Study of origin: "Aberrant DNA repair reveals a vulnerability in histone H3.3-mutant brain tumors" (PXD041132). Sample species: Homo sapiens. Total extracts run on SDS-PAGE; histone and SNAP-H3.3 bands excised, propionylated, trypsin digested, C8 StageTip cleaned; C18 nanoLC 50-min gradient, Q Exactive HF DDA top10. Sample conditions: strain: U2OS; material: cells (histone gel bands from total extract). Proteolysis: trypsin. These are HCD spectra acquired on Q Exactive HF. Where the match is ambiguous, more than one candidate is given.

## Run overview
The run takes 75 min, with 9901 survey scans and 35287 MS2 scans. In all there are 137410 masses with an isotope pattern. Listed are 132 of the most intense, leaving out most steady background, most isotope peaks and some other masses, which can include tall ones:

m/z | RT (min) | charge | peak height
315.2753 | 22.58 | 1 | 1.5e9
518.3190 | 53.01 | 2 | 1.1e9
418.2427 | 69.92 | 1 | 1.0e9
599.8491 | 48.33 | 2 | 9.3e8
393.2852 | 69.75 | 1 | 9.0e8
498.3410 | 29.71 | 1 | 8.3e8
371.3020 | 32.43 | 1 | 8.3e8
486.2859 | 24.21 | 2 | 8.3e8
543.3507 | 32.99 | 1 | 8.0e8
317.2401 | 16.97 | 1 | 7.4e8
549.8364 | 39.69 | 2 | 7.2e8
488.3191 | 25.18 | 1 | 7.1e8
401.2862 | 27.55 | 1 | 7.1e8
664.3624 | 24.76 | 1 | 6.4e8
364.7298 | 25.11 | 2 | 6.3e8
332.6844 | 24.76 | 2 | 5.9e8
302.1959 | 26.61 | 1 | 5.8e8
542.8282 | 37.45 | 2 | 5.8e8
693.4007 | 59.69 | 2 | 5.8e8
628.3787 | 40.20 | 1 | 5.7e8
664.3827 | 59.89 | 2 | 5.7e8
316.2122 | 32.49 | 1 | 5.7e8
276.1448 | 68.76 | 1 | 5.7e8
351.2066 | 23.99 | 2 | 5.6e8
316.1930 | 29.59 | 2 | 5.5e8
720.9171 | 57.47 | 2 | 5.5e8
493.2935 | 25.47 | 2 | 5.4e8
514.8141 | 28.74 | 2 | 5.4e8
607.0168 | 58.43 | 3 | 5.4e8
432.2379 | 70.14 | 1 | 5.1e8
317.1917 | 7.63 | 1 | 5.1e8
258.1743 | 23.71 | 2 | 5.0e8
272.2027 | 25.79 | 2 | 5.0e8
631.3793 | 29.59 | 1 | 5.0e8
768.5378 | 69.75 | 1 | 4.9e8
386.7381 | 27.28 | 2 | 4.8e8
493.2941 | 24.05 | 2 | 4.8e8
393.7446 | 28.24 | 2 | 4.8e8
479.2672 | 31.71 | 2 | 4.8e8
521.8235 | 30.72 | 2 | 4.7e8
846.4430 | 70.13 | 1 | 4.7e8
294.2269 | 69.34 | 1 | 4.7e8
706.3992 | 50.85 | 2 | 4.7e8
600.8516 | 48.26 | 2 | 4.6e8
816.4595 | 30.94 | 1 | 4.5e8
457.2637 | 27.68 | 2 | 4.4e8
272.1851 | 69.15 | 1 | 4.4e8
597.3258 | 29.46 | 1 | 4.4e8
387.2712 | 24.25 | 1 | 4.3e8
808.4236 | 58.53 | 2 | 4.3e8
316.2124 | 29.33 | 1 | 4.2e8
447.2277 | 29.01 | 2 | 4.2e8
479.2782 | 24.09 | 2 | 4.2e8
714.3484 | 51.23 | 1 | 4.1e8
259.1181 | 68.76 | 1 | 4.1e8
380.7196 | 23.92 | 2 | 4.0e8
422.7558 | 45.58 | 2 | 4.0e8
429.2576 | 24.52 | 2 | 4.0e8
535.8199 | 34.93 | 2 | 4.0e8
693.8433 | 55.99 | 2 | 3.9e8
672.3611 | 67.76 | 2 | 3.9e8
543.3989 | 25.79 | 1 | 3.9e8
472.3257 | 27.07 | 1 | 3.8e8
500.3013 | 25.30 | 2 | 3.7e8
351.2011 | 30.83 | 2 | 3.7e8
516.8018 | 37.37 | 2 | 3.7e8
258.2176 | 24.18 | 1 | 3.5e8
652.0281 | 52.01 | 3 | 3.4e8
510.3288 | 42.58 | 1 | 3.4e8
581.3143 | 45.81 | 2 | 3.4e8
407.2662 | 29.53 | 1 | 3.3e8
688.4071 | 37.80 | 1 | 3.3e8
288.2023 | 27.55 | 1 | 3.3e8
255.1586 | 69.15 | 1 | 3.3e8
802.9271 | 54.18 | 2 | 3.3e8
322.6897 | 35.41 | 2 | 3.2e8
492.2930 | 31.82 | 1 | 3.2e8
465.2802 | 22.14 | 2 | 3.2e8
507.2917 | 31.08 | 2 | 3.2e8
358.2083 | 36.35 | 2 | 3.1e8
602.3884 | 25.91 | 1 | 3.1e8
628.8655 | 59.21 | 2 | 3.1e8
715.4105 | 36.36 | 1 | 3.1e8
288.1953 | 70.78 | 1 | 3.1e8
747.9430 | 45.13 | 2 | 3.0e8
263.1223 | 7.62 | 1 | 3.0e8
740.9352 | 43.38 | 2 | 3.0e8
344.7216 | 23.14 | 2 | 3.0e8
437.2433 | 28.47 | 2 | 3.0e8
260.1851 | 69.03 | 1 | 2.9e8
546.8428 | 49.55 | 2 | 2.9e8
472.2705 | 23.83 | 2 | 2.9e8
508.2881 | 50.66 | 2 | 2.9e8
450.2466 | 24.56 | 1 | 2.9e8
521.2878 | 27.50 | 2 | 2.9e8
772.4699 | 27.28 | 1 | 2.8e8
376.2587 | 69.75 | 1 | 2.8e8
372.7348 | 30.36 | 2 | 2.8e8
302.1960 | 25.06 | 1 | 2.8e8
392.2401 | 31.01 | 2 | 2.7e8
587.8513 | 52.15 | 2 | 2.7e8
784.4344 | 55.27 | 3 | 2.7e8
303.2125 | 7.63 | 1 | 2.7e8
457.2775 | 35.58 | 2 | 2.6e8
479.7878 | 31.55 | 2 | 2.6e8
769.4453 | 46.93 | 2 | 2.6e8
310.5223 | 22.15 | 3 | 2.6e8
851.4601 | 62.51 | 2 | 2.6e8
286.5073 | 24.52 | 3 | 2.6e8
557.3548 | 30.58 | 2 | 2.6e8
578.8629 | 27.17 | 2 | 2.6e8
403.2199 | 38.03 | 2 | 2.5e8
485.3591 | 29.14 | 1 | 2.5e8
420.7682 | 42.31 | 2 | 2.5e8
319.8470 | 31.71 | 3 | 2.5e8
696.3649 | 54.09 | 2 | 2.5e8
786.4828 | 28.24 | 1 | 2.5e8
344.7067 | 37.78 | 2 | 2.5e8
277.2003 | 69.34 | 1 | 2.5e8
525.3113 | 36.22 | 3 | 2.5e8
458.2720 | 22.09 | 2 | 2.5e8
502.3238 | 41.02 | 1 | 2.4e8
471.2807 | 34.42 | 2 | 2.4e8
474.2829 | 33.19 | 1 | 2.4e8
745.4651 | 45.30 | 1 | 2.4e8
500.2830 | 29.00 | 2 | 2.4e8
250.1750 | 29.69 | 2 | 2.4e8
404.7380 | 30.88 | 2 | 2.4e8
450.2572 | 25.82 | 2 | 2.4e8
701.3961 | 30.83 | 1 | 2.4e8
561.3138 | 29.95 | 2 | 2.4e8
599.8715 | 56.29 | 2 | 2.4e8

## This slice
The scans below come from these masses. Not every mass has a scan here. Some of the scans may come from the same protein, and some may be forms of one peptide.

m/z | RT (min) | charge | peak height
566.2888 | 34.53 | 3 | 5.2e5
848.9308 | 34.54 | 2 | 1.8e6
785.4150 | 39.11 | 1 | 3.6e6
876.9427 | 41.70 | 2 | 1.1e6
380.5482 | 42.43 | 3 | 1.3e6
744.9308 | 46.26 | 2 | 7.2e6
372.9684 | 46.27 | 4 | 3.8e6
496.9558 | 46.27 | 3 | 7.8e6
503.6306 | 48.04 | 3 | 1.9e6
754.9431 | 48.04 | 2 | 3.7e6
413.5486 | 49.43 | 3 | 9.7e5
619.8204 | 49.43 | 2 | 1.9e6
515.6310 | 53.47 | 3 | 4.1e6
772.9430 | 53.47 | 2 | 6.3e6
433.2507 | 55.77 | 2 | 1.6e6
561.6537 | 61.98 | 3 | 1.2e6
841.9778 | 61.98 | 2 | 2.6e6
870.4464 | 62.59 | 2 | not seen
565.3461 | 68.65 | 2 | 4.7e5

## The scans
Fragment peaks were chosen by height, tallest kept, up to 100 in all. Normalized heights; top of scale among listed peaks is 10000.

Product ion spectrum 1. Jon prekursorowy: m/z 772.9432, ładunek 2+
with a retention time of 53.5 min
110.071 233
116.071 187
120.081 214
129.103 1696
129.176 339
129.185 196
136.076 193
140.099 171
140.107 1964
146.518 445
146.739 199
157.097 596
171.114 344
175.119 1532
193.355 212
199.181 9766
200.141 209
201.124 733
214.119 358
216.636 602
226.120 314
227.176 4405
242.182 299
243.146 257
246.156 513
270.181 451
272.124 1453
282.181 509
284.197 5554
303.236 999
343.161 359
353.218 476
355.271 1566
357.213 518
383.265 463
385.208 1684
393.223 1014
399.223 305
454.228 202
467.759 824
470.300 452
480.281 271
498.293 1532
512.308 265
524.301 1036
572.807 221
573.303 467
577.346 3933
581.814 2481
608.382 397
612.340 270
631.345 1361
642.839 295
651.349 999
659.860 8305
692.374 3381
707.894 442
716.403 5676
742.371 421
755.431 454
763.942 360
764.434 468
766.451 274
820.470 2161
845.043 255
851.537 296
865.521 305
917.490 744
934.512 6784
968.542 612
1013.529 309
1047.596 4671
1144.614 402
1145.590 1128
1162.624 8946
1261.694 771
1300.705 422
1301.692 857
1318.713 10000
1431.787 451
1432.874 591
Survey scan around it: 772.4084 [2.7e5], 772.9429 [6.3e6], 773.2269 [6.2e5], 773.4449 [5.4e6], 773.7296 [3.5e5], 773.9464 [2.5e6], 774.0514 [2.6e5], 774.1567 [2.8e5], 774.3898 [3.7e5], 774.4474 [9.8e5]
Hits: {"IIGVDINKDK(prop)FAR": "90%"}
Peak labels: 120.08 (Imm-F), 129.10 (internal GV-CO), 157.10 (internal GV), 171.11 (internal IG), 175.12 (y1), 199.18 (a2), 227.18 (b2), 243.15 (internal NK), 246.16 (y2), 270.18 (internal IGV), 272.12 (internal GVD), 284.20 (b3), 343.16 (internal DIN), 355.27 (a4), 383.27 (b4), 385.21 (internal IGVD), 393.22 (y3), 467.76 (y7(2+)), 470.30 (a5), 480.28 (b5-H2O), 498.29 (b5), 524.30 (y8(2+)), 572.81 (y9-H2O(2+)), 573.30 (y9-NH3(2+)), 577.35 (y4), 581.81 (y9(2+)), 631.35 (y10(2+)), 651.35 (y11-NH3(2+)), 659.86 (y11(2+)), 692.37 (y5), 707.89 (y12-NH3(2+)), 716.40 (y12(2+)), 763.94 (precursor-H2O(2+)), 764.43 (precursor-NH3(2+)), 820.47 (y6), 917.49 (y7-NH3), 934.51 (y7), 968.54 (b9), 1047.60 (y8), 1144.61 (y9-H2O), 1145.59 (y9-NH3), 1162.62 (y9), 1261.69 (y10), 1300.71 (y11-H2O), 1301.69 (y11-NH3), 1318.71 (y11), 1431.79 (y12)

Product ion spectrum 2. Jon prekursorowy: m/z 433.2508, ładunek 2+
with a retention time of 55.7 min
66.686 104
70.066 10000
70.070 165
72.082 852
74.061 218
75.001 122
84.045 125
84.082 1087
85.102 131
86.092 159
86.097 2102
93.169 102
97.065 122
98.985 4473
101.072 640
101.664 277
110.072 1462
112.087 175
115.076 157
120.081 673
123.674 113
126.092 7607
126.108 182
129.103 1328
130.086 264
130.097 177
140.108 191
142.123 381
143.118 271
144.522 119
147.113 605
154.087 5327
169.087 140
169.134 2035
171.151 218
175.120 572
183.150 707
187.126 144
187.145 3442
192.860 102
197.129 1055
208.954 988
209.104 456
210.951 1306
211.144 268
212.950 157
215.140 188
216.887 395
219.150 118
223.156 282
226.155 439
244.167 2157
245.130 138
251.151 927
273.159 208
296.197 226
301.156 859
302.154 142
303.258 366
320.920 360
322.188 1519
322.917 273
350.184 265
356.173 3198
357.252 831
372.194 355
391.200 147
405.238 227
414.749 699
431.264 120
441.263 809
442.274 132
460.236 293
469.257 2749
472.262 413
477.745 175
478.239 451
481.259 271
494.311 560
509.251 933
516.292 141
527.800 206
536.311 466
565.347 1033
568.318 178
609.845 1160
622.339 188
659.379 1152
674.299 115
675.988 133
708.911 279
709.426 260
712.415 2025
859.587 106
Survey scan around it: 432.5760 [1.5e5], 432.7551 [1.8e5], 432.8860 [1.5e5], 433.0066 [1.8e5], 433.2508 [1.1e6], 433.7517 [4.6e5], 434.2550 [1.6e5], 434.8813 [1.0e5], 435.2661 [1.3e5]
Hits: {"SRQHIPK": "80%"}
Peak labels: 70.07 (Imm-P), 84.05 (Imm-Q-NH3), 84.08 (Imm-K-NH3), 86.10 (Imm-L/I), 101.07 (Imm-Q), 110.07 (Imm-H), 112.09 (Imm-R-NH3), 129.10 (y1-H2O), 130.09 (y1-NH3), 147.11 (y1), 226.16 (y2-H2O), 244.17 (y2), 357.25 (y3), 372.19 (b3), 494.31 (y4), 509.25 (b4), 622.34 (b5)

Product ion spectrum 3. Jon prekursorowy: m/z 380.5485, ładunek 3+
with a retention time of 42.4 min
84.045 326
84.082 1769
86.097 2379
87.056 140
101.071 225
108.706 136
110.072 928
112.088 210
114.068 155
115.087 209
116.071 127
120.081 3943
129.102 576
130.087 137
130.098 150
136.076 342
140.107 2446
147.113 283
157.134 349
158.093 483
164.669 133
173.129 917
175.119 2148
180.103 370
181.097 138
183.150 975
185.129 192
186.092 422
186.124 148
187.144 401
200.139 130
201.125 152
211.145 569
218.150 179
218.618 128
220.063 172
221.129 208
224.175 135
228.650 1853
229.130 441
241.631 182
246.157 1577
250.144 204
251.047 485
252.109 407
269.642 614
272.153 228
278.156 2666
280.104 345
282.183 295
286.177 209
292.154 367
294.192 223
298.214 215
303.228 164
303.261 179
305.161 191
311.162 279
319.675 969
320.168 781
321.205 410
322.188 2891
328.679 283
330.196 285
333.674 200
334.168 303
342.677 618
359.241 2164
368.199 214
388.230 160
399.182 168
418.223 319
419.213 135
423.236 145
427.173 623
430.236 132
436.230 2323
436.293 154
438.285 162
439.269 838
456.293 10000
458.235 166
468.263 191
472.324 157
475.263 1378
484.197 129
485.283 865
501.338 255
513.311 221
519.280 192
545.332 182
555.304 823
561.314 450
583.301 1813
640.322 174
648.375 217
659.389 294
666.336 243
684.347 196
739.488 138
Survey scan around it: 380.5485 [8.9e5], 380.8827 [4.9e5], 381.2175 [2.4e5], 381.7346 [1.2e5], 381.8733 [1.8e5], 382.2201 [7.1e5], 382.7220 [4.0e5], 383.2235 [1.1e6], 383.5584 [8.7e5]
Hits: {"K(prop)HNFTPLAR": "65%", "(prop)-KHNFTPLAR": "20%"}
Too few site-determining ions to place the modification firmly.
Peak labels for the leading candidate: 86.10 (Imm-L/I), 87.06 (Imm-N), 110.07 (Imm-H), 112.09 (Imm-R-NH3), 120.08 (Imm-F), 157.13 (a1), 158.09 (y1-NH3), 175.12 (y1), 183.15 (internal PL-CO), 185.13 (internal LA), 211.15 (internal PL), 218.62 (b3(2+)), 228.65 (y4(2+)), 229.13 (y2-NH3), 246.16 (y2), 252.11 (internal HN), 282.18 (internal PLA), 292.15 (b4(2+)), 294.19 (a2), 305.16 (b2-NH3), 322.19 (b2), 333.67 (b5-H2O(2+)), 342.68 (b5(2+)), 359.24 (y3), 418.22 (b3-H2O), 436.23 (b3), 438.29 (y4-H2O), 439.27 (y4-NH3), 456.29 (y4), 555.30 (a4), 583.30 (b4), 666.34 (b5-H2O), 684.35 (b5)

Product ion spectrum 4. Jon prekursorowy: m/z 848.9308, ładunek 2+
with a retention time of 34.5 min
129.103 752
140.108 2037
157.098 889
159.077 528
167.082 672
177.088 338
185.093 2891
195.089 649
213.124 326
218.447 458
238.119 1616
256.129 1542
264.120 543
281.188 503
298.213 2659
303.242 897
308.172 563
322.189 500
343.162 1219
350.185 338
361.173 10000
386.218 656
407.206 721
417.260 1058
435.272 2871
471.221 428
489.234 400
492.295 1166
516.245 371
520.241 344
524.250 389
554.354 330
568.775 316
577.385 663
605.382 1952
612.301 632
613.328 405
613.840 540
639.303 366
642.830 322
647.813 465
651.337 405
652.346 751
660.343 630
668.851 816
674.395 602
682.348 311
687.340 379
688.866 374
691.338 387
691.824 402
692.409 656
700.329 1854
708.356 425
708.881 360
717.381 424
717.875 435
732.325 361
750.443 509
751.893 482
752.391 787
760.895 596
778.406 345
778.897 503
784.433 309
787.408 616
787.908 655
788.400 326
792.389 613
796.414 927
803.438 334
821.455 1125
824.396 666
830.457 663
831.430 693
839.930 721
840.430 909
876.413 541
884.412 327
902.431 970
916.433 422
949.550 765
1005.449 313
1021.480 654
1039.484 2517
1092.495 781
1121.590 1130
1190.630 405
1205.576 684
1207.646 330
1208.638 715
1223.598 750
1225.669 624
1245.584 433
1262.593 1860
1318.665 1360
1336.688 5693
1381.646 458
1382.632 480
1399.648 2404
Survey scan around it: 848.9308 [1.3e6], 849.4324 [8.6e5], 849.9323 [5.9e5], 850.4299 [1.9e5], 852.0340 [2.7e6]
Hits: {"IK(prop)HGLSEKGDSQPSAS": "90%"}
Peak labels: 157.10 (internal PS-CO), 159.08 (y2-H2O), 167.08 (internal PS-H2O), 177.09 (y2), 185.09 (internal PS), 195.09 (internal HG), 238.12 (internal PSA-H2O), 256.13 (internal PSA), 264.12 (y3), 281.19 (b2-NH3), 298.21 (b2), 308.17 (internal HGL), 322.19 (internal K(prop)H), 343.16 (y4-H2O), 361.17 (y4), 417.26 (b3-H2O), 435.27 (b3), 471.22 (y5-H2O), 489.23 (y5), 492.30 (b4), 577.39 (a5), 605.38 (b5), 660.34 (b12-NH3(2+)), 668.85 (b12(2+)), 674.40 (b6-H2O), 691.82 (y14-NH3(2+)), 692.41 (b6), 700.33 (y14(2+)), 717.38 (b13(2+)), 751.89 (b14-H2O(2+)), 752.39 (b14-H2O(2+) isotope), 760.90 (b14(2+)), 787.41 (b15-H2O(2+)), 787.91 (b15-NH3(2+)), 792.39 (y15(2+)), 796.41 (b15(2+)), 803.44 (b7-H2O), 821.46 (b7), 839.93 (precursor-H2O(2+)), 840.43 (precursor-NH3(2+)), 876.41 (y9), 949.55 (b8), 1005.45 (y10), 1092.50 (y11), 1121.59 (b10), 1190.63 (b11-H2O), 1205.58 (y12), 1208.64 (b11), 1245.58 (y13-NH3), 1262.59 (y13), 1318.67 (b12-H2O), 1336.69 (b12), 1381.65 (y14-H2O), 1382.63 (y14-NH3), 1399.65 (y14)

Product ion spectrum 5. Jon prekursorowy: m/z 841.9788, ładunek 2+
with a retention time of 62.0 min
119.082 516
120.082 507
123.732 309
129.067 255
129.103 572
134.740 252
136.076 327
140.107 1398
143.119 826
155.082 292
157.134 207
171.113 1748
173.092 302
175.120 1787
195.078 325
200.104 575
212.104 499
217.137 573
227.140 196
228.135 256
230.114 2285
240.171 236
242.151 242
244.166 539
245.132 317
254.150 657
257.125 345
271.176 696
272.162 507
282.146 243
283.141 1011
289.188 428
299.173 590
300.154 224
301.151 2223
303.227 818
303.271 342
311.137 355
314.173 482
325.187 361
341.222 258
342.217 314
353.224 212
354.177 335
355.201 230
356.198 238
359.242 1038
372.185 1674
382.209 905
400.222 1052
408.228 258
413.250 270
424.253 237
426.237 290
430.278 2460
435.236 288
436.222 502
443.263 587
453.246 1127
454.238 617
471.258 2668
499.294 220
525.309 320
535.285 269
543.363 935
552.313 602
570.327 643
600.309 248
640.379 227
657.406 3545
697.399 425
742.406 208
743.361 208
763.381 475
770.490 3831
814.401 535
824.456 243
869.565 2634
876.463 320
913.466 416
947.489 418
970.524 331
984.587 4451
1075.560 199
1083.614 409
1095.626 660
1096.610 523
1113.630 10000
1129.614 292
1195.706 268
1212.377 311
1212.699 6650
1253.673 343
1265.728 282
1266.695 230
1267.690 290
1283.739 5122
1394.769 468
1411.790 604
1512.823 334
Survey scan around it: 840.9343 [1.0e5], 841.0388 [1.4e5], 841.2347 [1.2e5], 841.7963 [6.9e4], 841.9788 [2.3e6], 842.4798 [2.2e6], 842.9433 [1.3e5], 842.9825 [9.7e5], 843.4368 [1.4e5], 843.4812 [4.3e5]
Hits: {"VATQAVEDVLNIAK(prop)R": "90%"}
Peak labels: 143.12 (a2), 155.08 (internal AT-H2O), 171.11 (b2), 173.09 (internal AT), 175.12 (y1), 200.10 (internal QA), 212.10 (internal TQ-H2O), 228.14 (internal LN), 230.11 (internal TQ), 244.17 (a3), 254.15 (b3-H2O), 272.16 (b3), 282.15 (internal AVE-H2O), 283.14 (internal ATQ-H2O), 299.17 (internal QAV), 300.15 (internal AVE), 301.15 (internal ATQ), 341.22 (internal LNI), 342.22 (y2-NH3), 359.24 (y2), 382.21 (b4-H2O), 400.22 (b4), 413.25 (y3-NH3), 430.28 (y3), 443.26 (a5), 453.25 (b5-H2O), 471.26 (b5), 543.36 (y4), 552.31 (b6-H2O), 570.33 (b6), 640.38 (y5-NH3), 657.41 (y5), 697.40 (y12-H2O(2+)), 770.49 (y6), 814.40 (b8), 869.57 (y7), 913.47 (b9), 984.59 (y8), 1095.63 (y9-H2O), 1096.61 (y9-NH3), 1113.63 (y9), 1212.70 (y10), 1253.67 (b12), 1265.73 (y11-H2O), 1283.74 (y11), 1394.77 (y12-NH3), 1411.79 (y12)

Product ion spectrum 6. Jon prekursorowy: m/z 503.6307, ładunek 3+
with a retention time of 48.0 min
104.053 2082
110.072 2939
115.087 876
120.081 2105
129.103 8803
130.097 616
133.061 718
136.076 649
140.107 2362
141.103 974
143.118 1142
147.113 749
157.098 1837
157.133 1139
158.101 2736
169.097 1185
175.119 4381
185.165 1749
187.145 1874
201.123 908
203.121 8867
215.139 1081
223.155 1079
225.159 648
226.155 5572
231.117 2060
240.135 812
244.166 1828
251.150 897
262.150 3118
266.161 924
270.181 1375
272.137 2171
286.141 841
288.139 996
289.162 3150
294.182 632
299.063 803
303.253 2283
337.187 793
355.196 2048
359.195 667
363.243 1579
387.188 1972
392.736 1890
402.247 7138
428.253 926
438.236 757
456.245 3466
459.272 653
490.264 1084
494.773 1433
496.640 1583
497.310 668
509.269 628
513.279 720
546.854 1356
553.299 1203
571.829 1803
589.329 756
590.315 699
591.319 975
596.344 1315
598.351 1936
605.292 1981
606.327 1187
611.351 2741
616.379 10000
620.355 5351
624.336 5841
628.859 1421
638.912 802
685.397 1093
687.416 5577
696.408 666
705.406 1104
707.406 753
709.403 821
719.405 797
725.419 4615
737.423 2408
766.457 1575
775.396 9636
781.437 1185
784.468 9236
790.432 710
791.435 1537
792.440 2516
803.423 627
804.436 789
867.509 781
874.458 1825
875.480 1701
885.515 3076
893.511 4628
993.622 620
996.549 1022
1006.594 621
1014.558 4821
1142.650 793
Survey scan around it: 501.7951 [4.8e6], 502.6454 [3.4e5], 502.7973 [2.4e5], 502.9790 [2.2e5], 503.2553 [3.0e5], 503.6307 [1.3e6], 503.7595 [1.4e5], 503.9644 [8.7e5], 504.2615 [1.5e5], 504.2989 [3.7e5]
Hits: {"VGIPKETPALTINR": "99%"}
Peak labels: 129.10 (a2), 141.10 (internal PA-CO), 157.10 (b2), 169.10 (internal PA), 175.12 (y1), 187.15 (internal LT-CO), 215.14 (internal LT), 226.16 (internal PK), 270.18 (b3), 272.14 (y2-NH3), 289.16 (y2), 337.19 (internal PKE-H2O), 355.20 (internal PKE), 359.20 (internal KET), 392.74 (y7(2+)), 402.25 (y3), 456.25 (internal PKET), 553.30 (internal PKETP), 571.83 (y10(2+)), 611.35 (y11-H2O(2+)), 616.38 (y5), 620.36 (y11(2+)), 624.34 (internal PKETPA), 687.42 (y6), 696.41 (y13-H2O(2+)), 705.41 (y13(2+)), 707.41 (b7-H2O), 725.42 (b7), 766.46 (y7-H2O), 784.47 (y7), 867.51 (y8-H2O), 885.52 (y8), 893.51 (b9), 996.55 (y9-H2O), 1006.59 (b10), 1014.56 (y9), 1142.65 (y10)

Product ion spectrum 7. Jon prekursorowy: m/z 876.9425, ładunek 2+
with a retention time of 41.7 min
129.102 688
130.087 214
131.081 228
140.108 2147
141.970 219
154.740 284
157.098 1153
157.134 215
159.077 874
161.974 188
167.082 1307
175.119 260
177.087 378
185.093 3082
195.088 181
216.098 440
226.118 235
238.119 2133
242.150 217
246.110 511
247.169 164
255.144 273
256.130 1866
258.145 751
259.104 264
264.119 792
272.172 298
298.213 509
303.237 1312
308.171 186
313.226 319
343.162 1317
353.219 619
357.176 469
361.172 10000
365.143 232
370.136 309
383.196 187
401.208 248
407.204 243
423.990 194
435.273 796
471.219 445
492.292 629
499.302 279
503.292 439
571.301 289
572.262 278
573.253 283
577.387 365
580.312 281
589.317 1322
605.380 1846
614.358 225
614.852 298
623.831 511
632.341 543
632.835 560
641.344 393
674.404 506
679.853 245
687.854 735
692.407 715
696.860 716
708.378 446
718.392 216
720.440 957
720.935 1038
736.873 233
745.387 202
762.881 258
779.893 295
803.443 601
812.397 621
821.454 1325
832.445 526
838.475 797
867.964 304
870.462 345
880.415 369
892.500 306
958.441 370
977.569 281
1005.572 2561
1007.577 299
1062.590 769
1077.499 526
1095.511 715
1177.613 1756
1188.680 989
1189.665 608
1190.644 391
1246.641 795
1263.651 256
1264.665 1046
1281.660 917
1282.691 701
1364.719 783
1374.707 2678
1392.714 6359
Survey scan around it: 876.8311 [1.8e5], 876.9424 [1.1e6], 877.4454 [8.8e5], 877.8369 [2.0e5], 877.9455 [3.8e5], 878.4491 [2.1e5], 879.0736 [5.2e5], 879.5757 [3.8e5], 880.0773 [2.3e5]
Relative to scan 4, the neutral mass is about 56.02 Da heavier. The peaks in common include that scan's b3, b4, b5, b6, b7, y2, y3 and y4. Shifted by that mass, divided by the ion's charge: that scan's b8 to 1005.57, b10 to 1177.61, b11 to 1264.67, b12 to 1392.71, b12(2+) to 696.86.
Hits: {"IK(prop)HGLSEK(prop)GDSQPSAS": "90%"}
Peak labels: 157.10 (internal PS-CO), 159.08 (y2-H2O), 167.08 (internal PS-H2O), 177.09 (y2), 185.09 (internal PS), 195.09 (internal HG), 216.10 (internal SQ), 226.12 (internal QP), 238.12 (internal PSA-H2O), 242.15 (internal K(prop)G), 246.11 (y3-H2O), 256.13 (internal PSA), 258.15 (internal GLS), 264.12 (y3), 298.21 (b2), 308.17 (internal HGL), 343.16 (y4-H2O), 357.18 (internal K(prop)GD), 361.17 (y4), 435.27 (b3), 471.22 (y5-H2O), 492.29 (b4), 503.29 (b8(2+)), 577.39 (a5), 580.31 (b10-H2O(2+)), 589.32 (b10(2+)), 605.38 (b5), 623.83 (b11-H2O(2+)), 632.84 (b11(2+)), 674.40 (b6-H2O), 687.85 (b12-H2O(2+)), 692.41 (b6), 696.86 (b12(2+)), 736.87 (b13-NH3(2+)), 745.39 (b13(2+)), 779.89 (b14-H2O(2+)), 803.44 (b7-H2O), 821.45 (b7), 1005.57 (b8), 1062.59 (b9), 1177.61 (b10), 1246.64 (b11-H2O), 1264.67 (b11), 1364.72 (a12), 1374.71 (b12-H2O), 1392.71 (b12)

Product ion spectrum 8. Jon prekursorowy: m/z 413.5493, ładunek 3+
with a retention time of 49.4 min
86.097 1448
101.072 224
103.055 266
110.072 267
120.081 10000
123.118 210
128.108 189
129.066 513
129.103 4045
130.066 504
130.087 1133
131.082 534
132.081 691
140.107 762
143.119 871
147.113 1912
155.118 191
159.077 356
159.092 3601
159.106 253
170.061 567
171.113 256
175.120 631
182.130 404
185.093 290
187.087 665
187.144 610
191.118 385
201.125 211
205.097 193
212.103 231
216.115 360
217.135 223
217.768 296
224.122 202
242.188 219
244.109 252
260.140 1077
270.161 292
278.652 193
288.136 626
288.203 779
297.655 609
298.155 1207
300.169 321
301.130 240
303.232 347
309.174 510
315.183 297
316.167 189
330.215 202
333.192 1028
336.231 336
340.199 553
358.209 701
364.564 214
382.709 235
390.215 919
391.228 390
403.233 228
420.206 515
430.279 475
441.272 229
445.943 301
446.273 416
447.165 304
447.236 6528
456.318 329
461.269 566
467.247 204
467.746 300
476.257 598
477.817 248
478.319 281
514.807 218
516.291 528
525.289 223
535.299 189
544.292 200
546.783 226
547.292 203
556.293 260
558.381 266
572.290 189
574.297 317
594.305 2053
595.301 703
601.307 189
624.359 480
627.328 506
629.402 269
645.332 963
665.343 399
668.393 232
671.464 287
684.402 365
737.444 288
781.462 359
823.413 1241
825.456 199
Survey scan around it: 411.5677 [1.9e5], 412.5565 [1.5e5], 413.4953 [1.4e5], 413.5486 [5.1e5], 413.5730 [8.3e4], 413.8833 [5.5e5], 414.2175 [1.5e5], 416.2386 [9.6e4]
Hits: {"TWKGTAFGGWK": "99%"}
Peak labels: 120.08 (Imm-F), 129.10 (y1-H2O), 130.09 (y1-NH3), 131.08 (internal GT-CO), 147.11 (y1), 159.08 (internal GT), 159.09 (Imm-W), 205.10 (internal FG), 216.12 (internal GW-CO), 224.12 (y4(2+)), 244.11 (internal GW), 260.14 (a2), 278.65 (b5-H2O(2+)), 288.14 (b2), 297.66 (y5(2+)), 301.13 (internal GGW), 315.18 (y2-H2O), 316.17 (y2-NH3), 333.19 (y2), 358.21 (internal KGTA), 390.22 (y3), 447.24 (y4), 467.75 (y9-NH3(2+)), 476.26 (y9(2+)), 556.29 (b5-H2O), 574.30 (b5), 594.31 (y5), 627.33 (b6-H2O), 645.33 (b6), 665.34 (y6), 823.41 (y8)

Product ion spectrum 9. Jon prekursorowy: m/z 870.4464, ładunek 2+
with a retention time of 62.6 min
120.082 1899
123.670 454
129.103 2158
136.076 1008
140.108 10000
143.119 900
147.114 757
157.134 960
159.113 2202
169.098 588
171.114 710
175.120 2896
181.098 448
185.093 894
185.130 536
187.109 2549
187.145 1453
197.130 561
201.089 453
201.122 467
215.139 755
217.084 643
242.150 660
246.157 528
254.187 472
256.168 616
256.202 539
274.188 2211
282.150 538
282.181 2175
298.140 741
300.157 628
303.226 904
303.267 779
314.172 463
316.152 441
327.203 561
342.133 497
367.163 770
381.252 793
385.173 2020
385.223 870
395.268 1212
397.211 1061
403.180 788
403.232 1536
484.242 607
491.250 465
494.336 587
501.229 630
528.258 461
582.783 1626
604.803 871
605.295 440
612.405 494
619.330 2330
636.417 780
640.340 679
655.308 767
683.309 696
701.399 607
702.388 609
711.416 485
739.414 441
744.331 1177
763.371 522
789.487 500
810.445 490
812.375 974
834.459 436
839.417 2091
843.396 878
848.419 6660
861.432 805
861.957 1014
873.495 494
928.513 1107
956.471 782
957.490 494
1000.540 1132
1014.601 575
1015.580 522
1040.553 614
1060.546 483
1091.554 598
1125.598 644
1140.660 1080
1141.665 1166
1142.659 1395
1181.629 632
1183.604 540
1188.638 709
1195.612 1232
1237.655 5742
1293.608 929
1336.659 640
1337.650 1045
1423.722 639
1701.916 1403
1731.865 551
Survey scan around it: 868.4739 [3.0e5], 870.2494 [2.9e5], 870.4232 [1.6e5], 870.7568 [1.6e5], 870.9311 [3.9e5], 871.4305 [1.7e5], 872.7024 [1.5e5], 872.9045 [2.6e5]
Hits: {"SVESVPK(prop)LVSEYMSK selected as M+1": "90%"}
Peak labels: 129.10 (y1-H2O), 136.08 (Imm-Y), 147.11 (y1), 159.11 (a2), 169.10 (b2-H2O), 187.11 (b2), 298.14 (b3-H2O), 316.15 (b3), 381.25 (internal VPK(prop)), 385.17 (b4-H2O), 395.27 (internal PK(prop)L), 403.18 (b4), 484.24 (b5-H2O), 494.34 (internal VPK(prop)L), 528.26 (y4), 619.33 (y10(2+)), 744.33 (y6), 843.40 (y7), 861.43 (precursor-NH3(2+)), 956.47 (y8), 1237.66 (y10)

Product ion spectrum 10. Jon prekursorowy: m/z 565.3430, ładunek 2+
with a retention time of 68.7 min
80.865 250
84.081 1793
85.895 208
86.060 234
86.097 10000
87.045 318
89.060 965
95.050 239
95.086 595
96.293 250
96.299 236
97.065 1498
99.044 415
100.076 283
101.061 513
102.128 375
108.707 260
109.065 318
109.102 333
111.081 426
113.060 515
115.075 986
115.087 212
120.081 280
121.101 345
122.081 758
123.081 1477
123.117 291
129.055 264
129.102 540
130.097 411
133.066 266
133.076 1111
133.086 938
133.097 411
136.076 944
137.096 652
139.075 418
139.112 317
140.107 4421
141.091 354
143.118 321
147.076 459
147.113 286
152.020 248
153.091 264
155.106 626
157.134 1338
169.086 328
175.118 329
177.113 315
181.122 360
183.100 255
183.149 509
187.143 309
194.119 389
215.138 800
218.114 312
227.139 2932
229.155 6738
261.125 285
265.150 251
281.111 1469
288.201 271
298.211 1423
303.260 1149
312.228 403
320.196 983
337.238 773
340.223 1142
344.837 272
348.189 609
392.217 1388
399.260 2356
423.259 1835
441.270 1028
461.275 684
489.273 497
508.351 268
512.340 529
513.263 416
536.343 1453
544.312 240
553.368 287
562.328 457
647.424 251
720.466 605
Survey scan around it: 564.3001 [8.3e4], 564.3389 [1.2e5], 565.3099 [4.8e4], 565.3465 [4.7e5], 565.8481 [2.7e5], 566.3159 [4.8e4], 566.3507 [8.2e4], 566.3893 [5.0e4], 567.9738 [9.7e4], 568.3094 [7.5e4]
Hits: unassigned

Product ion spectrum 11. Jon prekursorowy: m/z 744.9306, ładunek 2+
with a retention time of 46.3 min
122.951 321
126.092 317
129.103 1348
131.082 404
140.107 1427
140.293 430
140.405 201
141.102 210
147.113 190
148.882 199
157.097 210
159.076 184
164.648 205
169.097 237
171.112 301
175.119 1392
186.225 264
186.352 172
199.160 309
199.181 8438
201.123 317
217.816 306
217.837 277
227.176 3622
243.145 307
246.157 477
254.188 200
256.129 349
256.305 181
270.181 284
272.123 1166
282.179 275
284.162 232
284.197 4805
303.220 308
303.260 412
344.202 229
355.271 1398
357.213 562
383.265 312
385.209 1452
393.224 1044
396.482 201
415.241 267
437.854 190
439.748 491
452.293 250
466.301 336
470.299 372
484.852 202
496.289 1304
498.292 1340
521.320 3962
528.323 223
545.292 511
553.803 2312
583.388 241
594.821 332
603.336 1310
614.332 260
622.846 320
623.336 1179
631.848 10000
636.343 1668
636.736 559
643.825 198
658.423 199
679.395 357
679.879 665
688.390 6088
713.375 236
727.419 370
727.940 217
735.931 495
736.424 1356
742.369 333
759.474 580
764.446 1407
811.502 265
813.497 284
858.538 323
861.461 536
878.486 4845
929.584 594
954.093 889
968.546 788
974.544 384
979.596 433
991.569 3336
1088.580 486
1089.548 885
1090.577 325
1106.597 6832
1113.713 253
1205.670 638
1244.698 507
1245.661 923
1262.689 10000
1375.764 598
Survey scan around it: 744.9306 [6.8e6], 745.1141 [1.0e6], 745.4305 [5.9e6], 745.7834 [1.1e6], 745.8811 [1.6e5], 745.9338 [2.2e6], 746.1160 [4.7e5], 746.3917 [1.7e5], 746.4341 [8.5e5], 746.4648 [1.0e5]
Compared with scan 1, this peptide measures about 56.03 Da lighter. The peaks in common include that scan's b2, b3, b4, b5, b9, y1, y2 and y3. Moved by the same mass, divided by the ion's charge: scan 1's y4 to 521.32, y5 to 636.34, y6 to 764.45, y7 to 878.49, y7(2+) to 439.75.
Hits: {"IIGVDINKDKFAR": "99%"}
Peak labels: 129.10 (internal GV-CO), 157.10 (internal GV), 171.11 (internal IG), 175.12 (y1), 199.18 (a2), 227.18 (b2), 243.15 (internal NK), 246.16 (y2), 270.18 (internal IGV), 272.12 (internal GVD), 284.20 (b3), 355.27 (a4), 383.27 (b4), 385.21 (internal IGVD), 393.22 (y3), 439.75 (y7(2+)), 470.30 (a5), 496.29 (y8(2+)), 498.29 (b5), 521.32 (y4), 545.29 (y9-NH3(2+)), 553.80 (y9(2+)), 594.82 (y10-NH3(2+)), 603.34 (y10(2+)), 622.85 (y11-H2O(2+)), 623.34 (y11-NH3(2+)), 631.85 (y11(2+)), 636.34 (y5), 679.88 (y12-NH3(2+)), 688.39 (y12(2+)), 735.93 (precursor-H2O(2+)), 736.42 (precursor-NH3(2+)), 764.45 (y6), 861.46 (y7-NH3), 878.49 (y7), 968.55 (b9), 974.54 (y8-NH3), 991.57 (y8), 1088.58 (y9-H2O), 1106.60 (y9), 1205.67 (y10), 1245.66 (y11-NH3), 1262.69 (y11), 1375.76 (y12)

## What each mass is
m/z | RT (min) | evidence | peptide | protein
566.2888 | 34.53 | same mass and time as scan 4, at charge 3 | IK(prop)HGLSEKGDSQPSAS | OCIAD2
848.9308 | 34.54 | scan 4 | IK(prop)HGLSEKGDSQPSAS | OCIAD2
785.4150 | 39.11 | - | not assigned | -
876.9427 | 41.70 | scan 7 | IK(prop)HGLSEK(prop)GDSQPSAS | OCIAD2
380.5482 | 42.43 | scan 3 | K(prop)HNFTPLAR (site uncertain) | ACAA2
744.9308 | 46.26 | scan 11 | IIGVDINKDKFAR | ADH5
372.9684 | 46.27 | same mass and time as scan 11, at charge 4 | IIGVDINKDKFAR | ADH5
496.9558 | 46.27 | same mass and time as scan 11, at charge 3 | IIGVDINKDKFAR | ADH5
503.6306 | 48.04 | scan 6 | VGIPKETPALTINR | ACAA2
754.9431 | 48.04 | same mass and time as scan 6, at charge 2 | VGIPKETPALTINR | ACAA2
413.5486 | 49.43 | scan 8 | TWKGTAFGGWK | ADH5
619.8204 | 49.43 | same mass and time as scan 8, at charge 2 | TWKGTAFGGWK | ADH5
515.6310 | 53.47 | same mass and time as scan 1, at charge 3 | IIGVDINKDK(prop)FAR | ADH5
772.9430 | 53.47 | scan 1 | IIGVDINKDK(prop)FAR | ADH5
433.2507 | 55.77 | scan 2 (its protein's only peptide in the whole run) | SRQHIPK (uncertain) | ADH6, if the peptide is right (rests on one peptide)
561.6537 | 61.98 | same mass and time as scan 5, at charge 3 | VATQAVEDVLNIAK(prop)R | NADK2
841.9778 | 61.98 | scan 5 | VATQAVEDVLNIAK(prop)R | NADK2
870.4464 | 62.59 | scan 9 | SVESVPK(prop)LVSEYMSK selected as M+1 | ADH5
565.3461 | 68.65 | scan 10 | not assigned | -

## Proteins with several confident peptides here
- Scans 1, 8, 9 and 11: 3 peptides of Alcohol dehydrogenase class-3 (ADH5, P11766). These scans cover residues 219-231 and 313-338 of its 374 residues.
- Scans 3 and 6: 2 peptides of 3-ketoacyl-CoA thiolase, mitochondrial (ACAA2, P42765). These scans cover residues 77-90 and 270-278 of its 397 residues.